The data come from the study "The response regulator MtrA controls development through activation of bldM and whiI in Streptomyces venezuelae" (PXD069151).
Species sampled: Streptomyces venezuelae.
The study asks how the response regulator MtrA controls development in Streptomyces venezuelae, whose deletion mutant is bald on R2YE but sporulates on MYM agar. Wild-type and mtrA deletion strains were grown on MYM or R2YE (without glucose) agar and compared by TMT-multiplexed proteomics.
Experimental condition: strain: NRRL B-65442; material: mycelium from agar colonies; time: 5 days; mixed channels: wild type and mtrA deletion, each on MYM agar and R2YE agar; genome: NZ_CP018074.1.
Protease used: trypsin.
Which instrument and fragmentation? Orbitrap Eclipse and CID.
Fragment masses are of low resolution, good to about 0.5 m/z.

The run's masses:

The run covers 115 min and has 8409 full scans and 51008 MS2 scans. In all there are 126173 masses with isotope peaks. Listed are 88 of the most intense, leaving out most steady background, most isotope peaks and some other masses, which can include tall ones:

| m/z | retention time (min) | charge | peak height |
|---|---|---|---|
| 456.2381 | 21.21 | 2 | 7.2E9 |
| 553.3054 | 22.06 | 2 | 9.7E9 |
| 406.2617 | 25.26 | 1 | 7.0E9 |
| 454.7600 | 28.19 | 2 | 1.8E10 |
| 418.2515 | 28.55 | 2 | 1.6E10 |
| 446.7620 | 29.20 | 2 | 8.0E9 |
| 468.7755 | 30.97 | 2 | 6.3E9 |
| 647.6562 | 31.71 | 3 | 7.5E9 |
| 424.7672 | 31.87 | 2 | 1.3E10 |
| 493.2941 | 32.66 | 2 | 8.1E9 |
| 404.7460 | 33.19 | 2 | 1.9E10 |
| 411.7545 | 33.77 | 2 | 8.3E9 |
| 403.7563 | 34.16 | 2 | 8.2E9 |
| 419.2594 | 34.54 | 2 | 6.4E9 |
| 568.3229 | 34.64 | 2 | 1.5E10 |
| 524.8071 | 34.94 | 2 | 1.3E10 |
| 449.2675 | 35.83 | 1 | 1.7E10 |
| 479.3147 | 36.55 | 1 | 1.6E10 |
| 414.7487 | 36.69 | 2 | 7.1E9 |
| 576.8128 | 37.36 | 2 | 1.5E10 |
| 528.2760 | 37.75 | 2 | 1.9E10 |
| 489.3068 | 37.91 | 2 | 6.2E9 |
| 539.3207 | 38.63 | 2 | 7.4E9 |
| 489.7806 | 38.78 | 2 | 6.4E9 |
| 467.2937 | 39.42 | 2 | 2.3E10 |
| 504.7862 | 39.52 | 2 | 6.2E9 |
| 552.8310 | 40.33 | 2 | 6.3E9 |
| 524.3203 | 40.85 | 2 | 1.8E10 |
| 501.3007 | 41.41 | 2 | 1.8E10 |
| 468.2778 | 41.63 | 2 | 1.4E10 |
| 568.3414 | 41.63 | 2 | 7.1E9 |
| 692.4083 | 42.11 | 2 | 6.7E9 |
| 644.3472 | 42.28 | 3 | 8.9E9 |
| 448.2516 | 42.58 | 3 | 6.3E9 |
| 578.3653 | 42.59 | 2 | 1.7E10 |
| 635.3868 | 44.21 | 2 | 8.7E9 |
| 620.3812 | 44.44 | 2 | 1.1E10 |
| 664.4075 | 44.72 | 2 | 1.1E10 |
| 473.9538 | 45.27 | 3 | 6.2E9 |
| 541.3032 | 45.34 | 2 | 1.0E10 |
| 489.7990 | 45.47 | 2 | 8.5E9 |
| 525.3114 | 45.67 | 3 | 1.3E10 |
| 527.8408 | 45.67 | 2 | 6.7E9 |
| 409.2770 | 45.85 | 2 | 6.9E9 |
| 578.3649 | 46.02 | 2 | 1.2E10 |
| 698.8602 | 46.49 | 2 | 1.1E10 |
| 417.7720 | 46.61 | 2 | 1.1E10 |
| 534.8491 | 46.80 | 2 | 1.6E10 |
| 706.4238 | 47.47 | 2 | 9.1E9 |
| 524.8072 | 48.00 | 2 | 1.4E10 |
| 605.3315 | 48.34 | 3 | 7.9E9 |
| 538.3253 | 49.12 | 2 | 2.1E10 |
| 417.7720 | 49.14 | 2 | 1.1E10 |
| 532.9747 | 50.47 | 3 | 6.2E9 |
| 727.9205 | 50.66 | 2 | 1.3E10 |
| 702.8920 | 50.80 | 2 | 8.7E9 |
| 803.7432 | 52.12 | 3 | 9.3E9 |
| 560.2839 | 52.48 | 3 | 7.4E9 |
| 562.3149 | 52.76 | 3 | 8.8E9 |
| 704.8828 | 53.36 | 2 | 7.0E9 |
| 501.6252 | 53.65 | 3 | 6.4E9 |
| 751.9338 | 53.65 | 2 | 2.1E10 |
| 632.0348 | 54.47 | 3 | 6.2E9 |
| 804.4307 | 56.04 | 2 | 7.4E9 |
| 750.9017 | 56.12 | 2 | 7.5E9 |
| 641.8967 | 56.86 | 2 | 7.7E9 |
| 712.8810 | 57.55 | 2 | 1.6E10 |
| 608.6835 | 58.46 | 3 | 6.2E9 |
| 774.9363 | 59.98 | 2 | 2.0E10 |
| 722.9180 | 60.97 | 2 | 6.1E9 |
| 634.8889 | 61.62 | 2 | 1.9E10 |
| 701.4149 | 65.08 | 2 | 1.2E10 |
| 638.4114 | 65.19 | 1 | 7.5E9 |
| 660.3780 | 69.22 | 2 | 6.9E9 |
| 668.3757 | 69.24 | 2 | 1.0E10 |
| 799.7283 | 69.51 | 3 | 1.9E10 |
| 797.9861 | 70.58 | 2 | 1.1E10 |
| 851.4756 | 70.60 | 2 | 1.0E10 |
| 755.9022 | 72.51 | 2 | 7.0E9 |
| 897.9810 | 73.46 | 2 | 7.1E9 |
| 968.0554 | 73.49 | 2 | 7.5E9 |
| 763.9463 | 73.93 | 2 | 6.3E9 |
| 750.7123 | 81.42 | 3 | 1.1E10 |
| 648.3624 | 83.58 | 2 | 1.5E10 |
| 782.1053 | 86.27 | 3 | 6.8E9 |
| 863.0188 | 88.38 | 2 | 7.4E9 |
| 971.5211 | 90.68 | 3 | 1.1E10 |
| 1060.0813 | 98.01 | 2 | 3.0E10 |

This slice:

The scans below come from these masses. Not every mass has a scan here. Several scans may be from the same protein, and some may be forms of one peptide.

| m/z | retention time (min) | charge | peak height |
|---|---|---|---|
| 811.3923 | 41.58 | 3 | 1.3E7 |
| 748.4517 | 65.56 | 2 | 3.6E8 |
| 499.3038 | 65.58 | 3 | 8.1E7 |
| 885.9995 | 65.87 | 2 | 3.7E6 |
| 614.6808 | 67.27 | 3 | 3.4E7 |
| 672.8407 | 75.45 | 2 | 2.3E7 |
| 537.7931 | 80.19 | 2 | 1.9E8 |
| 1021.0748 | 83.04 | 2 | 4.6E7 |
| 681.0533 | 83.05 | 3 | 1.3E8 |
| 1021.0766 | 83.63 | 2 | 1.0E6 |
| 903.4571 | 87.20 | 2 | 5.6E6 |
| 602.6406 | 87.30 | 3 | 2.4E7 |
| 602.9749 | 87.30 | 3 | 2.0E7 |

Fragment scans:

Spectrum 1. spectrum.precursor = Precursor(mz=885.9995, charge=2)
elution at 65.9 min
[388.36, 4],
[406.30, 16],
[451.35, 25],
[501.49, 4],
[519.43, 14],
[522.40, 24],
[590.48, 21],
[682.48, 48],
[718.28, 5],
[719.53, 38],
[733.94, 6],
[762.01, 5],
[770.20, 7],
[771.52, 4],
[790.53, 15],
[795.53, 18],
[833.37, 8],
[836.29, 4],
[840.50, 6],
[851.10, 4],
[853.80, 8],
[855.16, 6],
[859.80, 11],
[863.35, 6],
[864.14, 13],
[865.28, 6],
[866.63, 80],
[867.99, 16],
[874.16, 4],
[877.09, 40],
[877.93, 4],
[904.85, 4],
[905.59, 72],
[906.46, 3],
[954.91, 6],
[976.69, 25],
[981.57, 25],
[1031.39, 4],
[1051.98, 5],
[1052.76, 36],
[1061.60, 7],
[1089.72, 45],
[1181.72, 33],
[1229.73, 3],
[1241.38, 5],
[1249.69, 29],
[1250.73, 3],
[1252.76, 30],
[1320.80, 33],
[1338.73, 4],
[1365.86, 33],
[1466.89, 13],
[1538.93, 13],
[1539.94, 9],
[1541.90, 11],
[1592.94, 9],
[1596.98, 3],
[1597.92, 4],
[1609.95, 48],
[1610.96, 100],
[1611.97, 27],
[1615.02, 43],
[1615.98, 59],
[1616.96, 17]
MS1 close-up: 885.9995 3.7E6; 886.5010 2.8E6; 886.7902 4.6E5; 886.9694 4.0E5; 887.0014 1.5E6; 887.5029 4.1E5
Assignments:
b1: 406.30
y1: 451.35
b2-H2O: 501.49
b2: 519.43
y2: 522.40
b3: 590.48
y3: 682.48
b4: 719.53
b5: 790.53
y4: 795.53
y5: 866.63
precursor-H2O++: 877.09
b6: 905.59
b6 isotope: 906.46
b7: 976.69
y6: 981.57
y7: 1052.76
b8: 1089.72
y8: 1181.72
b9: 1249.69
b9 isotope: 1250.73
y9: 1252.76
b10: 1320.80
y10: 1365.86
Top candidate: (tmtpro)-TLAEADAIC(cam)AK(tmtpro) 70% / (tmtpro)-TLAEADALC(cam)AK(tmtpro) 25%
Mass alone cannot separate the I and L versions.
From: Inosine-5'-monophosphate dehydrogenase (guaB, A0A5P2BEJ5)

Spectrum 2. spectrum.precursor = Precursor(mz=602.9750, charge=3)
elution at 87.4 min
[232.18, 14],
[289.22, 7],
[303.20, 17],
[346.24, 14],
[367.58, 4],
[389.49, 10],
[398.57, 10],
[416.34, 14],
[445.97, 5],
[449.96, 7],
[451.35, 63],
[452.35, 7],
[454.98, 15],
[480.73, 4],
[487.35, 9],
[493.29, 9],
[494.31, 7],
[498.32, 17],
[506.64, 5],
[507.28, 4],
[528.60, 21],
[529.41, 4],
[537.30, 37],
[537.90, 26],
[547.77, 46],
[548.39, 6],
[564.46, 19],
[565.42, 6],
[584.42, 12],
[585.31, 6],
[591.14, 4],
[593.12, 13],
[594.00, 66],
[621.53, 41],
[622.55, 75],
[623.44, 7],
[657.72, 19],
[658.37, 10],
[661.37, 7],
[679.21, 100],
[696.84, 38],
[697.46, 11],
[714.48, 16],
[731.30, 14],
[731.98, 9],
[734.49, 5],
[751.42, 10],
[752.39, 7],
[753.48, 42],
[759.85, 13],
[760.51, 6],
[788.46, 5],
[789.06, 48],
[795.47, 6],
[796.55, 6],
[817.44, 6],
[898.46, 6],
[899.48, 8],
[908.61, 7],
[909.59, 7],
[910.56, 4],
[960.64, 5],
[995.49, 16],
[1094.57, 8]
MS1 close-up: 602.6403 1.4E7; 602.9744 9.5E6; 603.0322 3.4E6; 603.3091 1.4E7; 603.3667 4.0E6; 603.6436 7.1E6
Assignments:
y2: 232.18
y3: 289.22
y4: 346.24
y8++: 449.96
b5++: 454.98
y5: 493.29
b6++: 528.60
a2: 537.30
b7++: 593.12
y11++: 621.53
y6: 622.55
y6 isotope: 623.44
b8++: 657.72
b9++: 731.30
y7: 751.42
b10++: 759.85
b4: 795.47
y8: 898.46
b5: 908.61
Top candidate: (tmtpro)-LM(ox)TEIFEEFGGGR selected as M+1 99%
From: Aspartate--tRNA ligase (aspS, A0A5P2AUF4)

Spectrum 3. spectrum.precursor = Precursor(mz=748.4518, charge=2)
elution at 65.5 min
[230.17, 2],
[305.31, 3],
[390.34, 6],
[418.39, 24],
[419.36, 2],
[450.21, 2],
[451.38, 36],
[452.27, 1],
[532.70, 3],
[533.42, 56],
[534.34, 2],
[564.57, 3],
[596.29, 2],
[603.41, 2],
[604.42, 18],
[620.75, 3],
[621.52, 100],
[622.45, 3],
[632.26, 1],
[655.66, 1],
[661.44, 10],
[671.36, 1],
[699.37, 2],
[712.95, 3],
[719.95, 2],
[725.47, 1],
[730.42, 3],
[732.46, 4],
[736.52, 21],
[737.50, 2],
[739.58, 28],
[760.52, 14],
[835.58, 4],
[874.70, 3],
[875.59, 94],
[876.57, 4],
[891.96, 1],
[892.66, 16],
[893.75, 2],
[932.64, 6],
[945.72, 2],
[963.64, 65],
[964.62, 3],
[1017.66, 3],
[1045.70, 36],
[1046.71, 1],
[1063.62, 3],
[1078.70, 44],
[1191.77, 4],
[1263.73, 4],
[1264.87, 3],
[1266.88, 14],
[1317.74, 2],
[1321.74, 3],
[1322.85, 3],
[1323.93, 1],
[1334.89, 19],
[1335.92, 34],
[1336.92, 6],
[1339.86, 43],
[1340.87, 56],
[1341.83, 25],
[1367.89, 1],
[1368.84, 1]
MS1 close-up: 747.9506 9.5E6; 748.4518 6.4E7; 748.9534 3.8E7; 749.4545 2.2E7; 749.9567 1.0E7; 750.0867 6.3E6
Assignments:
a1: 390.34
b1: 418.39
b1 isotope: 419.36
y1: 451.38
y1 isotope: 452.27
b2: 533.42
b2 isotope: 534.34
y2: 564.57
b3: 604.42
y3: 621.52
y3 isotope: 622.45
b4: 661.44
a5: 732.46
y4: 736.52
y4 isotope: 737.50
precursor-H2O++: 739.58
b5: 760.52
y5: 835.58
y6-H2O: 874.70
b6: 875.59
b6 isotope: 876.57
y6: 892.66
y6 isotope: 893.75
b7: 932.64
y7: 963.64
y7 isotope: 964.62
a8: 1017.66
b8: 1045.70
b8 isotope: 1046.71
y8: 1078.70
Top candidate: (tmtpro)-IDAGVDGIK(tmtpro) 99%
From: Inosine-5'-monophosphate dehydrogenase (guaB, A0A5P2BEJ5)

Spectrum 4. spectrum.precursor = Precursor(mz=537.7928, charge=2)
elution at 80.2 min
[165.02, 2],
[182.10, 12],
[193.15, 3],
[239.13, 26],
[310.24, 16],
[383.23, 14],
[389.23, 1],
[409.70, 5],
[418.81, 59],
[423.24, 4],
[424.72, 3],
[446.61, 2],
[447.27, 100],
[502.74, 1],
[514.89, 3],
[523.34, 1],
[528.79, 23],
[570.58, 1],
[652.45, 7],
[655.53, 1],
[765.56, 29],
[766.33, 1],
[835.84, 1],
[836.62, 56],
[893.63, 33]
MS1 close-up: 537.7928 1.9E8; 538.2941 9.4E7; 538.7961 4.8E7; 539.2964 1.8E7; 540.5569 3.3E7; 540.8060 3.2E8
Assignments:
y1-NH3: 165.02
y1: 182.10
y2: 239.13
y3: 310.24
y4: 423.24
precursor-H2O++: 528.79
b3: 652.45
b4: 765.56
b5: 836.62
b6: 893.63
Top candidate: (tmtpro)-AFEIAGY 98%
From: Aspartate--tRNA ligase (aspS, A0A5P2AUF4)

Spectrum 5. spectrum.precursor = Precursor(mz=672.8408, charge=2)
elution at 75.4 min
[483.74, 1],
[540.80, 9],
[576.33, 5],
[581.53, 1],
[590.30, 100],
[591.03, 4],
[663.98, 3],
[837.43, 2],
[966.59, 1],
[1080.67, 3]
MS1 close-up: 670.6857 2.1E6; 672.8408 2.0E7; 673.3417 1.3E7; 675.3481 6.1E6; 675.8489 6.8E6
Assignments:
b7++: 540.80
precursor-H2O++: 663.98
b5: 837.43
b6: 966.59
b7: 1080.67
Top candidate: (tmtpro)-AGQFEENVF 90%
From: Aspartate--tRNA ligase (aspS, A0A5P2AUF4)

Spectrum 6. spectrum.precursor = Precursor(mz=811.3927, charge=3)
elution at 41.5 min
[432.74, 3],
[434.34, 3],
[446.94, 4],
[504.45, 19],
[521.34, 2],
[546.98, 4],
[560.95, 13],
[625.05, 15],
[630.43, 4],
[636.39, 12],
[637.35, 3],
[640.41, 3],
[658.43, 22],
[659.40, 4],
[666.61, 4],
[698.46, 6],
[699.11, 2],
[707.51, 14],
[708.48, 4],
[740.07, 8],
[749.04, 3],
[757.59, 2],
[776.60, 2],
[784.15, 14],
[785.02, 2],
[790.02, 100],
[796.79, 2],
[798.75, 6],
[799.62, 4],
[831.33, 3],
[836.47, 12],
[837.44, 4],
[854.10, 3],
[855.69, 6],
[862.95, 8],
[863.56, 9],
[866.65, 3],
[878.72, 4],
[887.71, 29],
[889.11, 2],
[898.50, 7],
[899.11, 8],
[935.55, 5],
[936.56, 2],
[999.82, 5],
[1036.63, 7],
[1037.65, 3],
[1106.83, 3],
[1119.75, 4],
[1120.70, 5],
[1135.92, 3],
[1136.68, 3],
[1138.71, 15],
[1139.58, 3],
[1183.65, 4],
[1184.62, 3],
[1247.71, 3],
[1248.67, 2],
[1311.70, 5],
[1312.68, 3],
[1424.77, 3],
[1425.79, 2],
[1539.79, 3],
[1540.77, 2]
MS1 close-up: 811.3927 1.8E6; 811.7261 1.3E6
Assignments:
b1: 434.34
b5++: 446.94
b6++: 504.45
b2: 521.34
b7++: 560.95
b8++: 625.05
a3: 630.43
y5: 636.39
y5 isotope: 637.35
b3-H2O: 640.41
b3: 658.43
b3 isotope: 659.40
b9++: 698.46
y6: 707.51
y6 isotope: 708.48
b10++: 749.04
y7: 836.47
y7 isotope: 837.44
b12++: 862.95
y15++: 887.71
b13++: 898.50
y8: 935.55
y8 isotope: 936.56
y9: 1036.63
y9 isotope: 1037.65
b7: 1120.70
y10: 1183.65
y10 isotope: 1184.62
y11: 1311.70
y11 isotope: 1312.68
y12: 1424.77
y12 isotope: 1425.79
y13: 1539.79
y13 isotope: 1540.77
Top candidate: (tmtpro)-ESHPHDIQM(ox)TVEAPNYSR selected as M+1 99%
From: Inosine-5'-monophosphate dehydrogenase (guaB, A0A5P2BEJ5)

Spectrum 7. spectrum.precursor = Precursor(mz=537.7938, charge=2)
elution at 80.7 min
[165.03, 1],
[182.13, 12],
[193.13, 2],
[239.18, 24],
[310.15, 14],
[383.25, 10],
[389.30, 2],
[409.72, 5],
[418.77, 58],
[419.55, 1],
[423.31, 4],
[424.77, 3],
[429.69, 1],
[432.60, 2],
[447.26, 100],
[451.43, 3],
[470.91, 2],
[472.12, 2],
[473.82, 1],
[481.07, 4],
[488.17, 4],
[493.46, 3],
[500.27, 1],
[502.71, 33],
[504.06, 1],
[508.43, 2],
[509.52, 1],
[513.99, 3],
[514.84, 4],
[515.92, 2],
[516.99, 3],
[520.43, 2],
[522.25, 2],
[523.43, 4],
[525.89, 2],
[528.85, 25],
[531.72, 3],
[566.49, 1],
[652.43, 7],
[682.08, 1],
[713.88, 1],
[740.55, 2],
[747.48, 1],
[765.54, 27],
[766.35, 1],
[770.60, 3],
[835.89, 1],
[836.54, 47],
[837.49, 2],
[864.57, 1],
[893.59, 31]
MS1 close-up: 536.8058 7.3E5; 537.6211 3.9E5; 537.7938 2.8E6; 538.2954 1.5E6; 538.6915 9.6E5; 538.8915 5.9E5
Same precursor as scan 4. Recurring here: scan 4's b3, b4, b5, b6, y1, y2, y3 and y4.
Assignments:
y1: 182.13
y2: 239.18
y3: 310.15
y4: 423.31
b2: 523.43
precursor-H2O++: 528.85
b3: 652.43
b4: 765.54
b4 isotope: 766.35
b5: 836.54
b5 isotope: 837.49
b6: 893.59
Top candidate: (tmtpro)-AFEIAGY 98%
From: Aspartate--tRNA ligase (aspS, A0A5P2AUF4)

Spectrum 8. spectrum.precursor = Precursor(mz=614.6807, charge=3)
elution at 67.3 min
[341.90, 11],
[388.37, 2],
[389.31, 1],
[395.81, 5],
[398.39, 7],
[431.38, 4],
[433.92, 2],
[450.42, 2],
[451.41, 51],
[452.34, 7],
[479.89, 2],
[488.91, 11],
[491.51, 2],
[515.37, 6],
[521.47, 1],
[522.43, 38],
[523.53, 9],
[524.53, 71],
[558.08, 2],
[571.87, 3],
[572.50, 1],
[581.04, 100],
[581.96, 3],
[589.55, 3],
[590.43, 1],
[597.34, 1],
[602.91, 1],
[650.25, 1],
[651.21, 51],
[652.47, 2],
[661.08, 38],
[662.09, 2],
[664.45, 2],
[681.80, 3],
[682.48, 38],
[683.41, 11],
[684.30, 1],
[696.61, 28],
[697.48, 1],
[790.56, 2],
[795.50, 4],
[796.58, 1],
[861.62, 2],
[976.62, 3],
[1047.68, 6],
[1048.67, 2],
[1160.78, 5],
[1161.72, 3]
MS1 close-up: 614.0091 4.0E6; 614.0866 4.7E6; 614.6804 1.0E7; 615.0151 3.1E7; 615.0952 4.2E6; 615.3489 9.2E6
Assignments:
y3++: 341.90
y4++: 398.39
b6++: 431.38
y1: 451.41
y1 isotope: 452.34
b7++: 488.91
b8-H2O++: 515.37
y2: 522.43
y2 isotope: 523.53
b8++: 524.53
b9-H2O++: 571.87
b9++: 581.04
b10++: 661.08
y3-H2O: 664.45
y3: 682.48
b11++: 696.61
b5: 790.56
y4: 795.50
y4 isotope: 796.58
b6: 861.62
b7: 976.62
b8: 1047.68
b8 isotope: 1048.67
b9: 1160.78
b9 isotope: 1161.72
Top candidate: (tmtpro)-ATLAEADAIC(cam)AK(tmtpro) 70% / (tmtpro)-ATLAEADALC(cam)AK(tmtpro) 25%
Mass alone cannot separate the I and L versions.
From: Inosine-5'-monophosphate dehydrogenase (guaB, A0A5P2BEJ5)

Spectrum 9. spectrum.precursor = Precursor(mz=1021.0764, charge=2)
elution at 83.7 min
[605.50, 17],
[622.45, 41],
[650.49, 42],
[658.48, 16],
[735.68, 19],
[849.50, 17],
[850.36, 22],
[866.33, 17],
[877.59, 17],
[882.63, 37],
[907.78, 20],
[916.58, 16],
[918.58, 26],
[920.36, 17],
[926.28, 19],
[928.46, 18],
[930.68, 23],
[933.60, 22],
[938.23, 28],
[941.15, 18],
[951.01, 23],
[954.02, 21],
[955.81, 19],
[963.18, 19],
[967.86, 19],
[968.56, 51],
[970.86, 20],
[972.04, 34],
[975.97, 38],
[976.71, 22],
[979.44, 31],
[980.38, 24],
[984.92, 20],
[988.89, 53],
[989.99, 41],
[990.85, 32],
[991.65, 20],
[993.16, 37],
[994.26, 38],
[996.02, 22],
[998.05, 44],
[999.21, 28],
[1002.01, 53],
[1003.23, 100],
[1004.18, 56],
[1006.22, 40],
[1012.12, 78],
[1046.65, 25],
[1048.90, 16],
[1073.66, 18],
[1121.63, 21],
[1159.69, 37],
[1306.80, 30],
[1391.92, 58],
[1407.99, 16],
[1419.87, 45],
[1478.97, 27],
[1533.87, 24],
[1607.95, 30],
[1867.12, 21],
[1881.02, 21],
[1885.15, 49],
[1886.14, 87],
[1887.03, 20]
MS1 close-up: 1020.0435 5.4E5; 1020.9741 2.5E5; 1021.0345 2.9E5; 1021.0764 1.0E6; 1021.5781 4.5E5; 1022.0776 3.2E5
Assignments:
y3-NH3: 605.50
y3 or a3: 622.45
b3: 650.49
y4: 735.68
y5: 882.63
b6: 933.60
precursor-H2O++: 1012.12
b7: 1046.65
b8: 1159.69
b9: 1306.80
y10: 1391.92
b10: 1419.87
y11: 1478.97
b11: 1533.87
y12: 1607.95
Top candidate: (tmtpro)-EESPGELLFINGK(tmtpro) 99%
From: Inosine-5'-monophosphate dehydrogenase (guaB, A0A5P2BEJ5)

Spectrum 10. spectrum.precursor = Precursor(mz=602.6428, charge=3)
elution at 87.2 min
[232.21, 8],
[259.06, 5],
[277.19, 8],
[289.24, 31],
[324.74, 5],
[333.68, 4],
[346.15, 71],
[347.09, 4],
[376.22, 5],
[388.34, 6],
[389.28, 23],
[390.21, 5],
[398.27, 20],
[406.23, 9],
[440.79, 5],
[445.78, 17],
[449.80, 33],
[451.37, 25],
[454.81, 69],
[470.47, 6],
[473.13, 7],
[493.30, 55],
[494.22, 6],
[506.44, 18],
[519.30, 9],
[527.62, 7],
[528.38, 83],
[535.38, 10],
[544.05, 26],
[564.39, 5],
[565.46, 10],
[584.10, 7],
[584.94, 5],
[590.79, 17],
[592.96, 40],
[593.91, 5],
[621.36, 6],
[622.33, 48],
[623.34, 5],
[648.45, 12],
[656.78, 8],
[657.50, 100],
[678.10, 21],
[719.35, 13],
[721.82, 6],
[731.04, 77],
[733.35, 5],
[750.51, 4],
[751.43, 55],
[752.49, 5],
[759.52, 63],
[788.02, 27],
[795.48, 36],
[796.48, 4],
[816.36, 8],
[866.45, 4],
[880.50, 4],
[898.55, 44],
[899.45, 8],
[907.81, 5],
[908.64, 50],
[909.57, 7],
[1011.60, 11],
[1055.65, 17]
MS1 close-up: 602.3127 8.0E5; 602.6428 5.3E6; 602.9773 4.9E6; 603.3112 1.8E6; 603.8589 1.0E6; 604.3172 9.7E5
Assignments:
y2: 232.21
y3: 289.24
y4: 346.15
y7++: 376.22
b4++: 398.27
y8-H2O++: 440.79
y8++: 449.80
y5: 493.30
y5 isotope: 494.22
y9++: 506.44
b6-H2O++: 519.30
b6++: 528.38
b2: 565.46
b7++: 592.96
y11++: 621.36
y6: 622.33
y6 isotope: 623.34
b3-H2O or b8-H2O++: 648.45
b8++: 657.50
b9++: 731.04
y7-H2O: 733.35
b10-H2O++: 750.51
y7: 751.43
y7 isotope: 752.49
b10++: 759.52
b11++: 788.02
b4: 795.48
b4 isotope: 796.48
y8: 898.55
y8 isotope: 899.45
b5: 908.64
b5 isotope: 909.57
y9: 1011.60
b6: 1055.65
Top candidate: (tmtpro)-LM(ox)TEIFEEFGGGR 99%
From: Aspartate--tRNA ligase (aspS, A0A5P2AUF4)

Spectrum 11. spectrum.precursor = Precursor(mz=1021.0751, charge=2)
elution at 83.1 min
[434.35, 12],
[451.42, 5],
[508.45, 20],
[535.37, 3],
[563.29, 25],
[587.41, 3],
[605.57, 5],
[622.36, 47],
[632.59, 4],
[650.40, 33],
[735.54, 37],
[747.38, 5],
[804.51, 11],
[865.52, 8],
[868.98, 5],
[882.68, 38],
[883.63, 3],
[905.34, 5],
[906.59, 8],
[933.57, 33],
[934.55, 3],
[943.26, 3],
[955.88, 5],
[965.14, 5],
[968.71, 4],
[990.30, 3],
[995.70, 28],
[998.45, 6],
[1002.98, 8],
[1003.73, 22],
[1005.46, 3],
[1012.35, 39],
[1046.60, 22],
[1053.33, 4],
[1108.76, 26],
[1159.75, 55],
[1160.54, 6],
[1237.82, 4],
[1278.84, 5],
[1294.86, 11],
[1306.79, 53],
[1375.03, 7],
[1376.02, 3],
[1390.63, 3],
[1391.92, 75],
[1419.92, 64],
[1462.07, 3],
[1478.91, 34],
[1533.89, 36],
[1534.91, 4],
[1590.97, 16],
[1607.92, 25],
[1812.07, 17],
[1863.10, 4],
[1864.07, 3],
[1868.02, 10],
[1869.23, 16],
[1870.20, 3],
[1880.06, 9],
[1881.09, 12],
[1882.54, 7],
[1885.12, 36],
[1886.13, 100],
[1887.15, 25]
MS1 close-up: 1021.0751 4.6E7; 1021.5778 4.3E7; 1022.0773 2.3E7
The same precursor as scan 9. The peaks in common include that scan's b9, b10, b11, y4, y5, y10, y11 and y12.
Assignments:
b1: 434.35
y1: 451.42
y2: 508.45
a2: 535.37
b2: 563.29
y3-NH3: 605.57
a3 or y3: 622.36
b3: 650.40
y4: 735.54
b4: 747.38
b5: 804.51
y5-NH3: 865.52
y5: 882.68
y5 isotope: 883.63
b6: 933.57
b6 isotope: 934.55
y6: 995.70
precursor-H2O++: 1012.35
b7: 1046.60
y7: 1108.76
b8: 1159.75
y8: 1237.82
a9: 1278.84
y9: 1294.86
b9: 1306.79
y10: 1391.92
b10: 1419.92
y11: 1478.91
b11: 1533.89
b11 isotope: 1534.91
b12 or y12-NH3: 1590.97
y12: 1607.92
Top candidate: (tmtpro)-EESPGELLFINGK(tmtpro) 99%
From: Inosine-5'-monophosphate dehydrogenase (guaB, A0A5P2BEJ5)

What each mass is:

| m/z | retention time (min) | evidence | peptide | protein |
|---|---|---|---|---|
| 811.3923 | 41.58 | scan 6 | (tmtpro)-ESHPHDIQM(ox)TVEAPNYSR selected as M+1 | guaB |
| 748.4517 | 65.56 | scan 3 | (tmtpro)-IDAGVDGIK(tmtpro) | guaB |
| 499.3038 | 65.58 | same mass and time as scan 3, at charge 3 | (tmtpro)-IDAGVDGIK(tmtpro) | guaB |
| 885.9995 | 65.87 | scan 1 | (tmtpro)-TLAEADAIC(cam)AK(tmtpro) (I or L uncertain) | guaB |
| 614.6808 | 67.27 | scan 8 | (tmtpro)-ATLAEADAIC(cam)AK(tmtpro) (I or L uncertain) | guaB |
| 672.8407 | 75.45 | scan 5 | (tmtpro)-AGQFEENVF | aspS |
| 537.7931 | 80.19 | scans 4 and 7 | (tmtpro)-AFEIAGY | aspS |
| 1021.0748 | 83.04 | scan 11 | (tmtpro)-EESPGELLFINGK(tmtpro) | guaB |
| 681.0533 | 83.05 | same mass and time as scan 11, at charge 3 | (tmtpro)-EESPGELLFINGK(tmtpro) | guaB |
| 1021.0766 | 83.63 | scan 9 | (tmtpro)-EESPGELLFINGK(tmtpro) | guaB |
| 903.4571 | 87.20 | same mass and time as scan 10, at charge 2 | (tmtpro)-LM(ox)TEIFEEFGGGR | aspS |
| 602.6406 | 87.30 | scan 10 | (tmtpro)-LM(ox)TEIFEEFGGGR | aspS |
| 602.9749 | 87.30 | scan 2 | (tmtpro)-LM(ox)TEIFEEFGGGR selected as M+1 | aspS |

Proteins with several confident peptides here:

- Scans 1, 3, 6, 8, 9 and 11: 5 peptides of Inosine-5'-monophosphate dehydrogenase (guaB, A0A5P2BEJ5). These scans cover residues 115-126, 298-306, 378-390 and 486-503 of its 505 residues.
- Scans 2, 4, 5, 7 and 10: 3 peptides of Aspartate--tRNA ligase (aspS, A0A5P2AUF4). These scans cover residues 256-268, 414-422 and 497-503 of its 608 residues.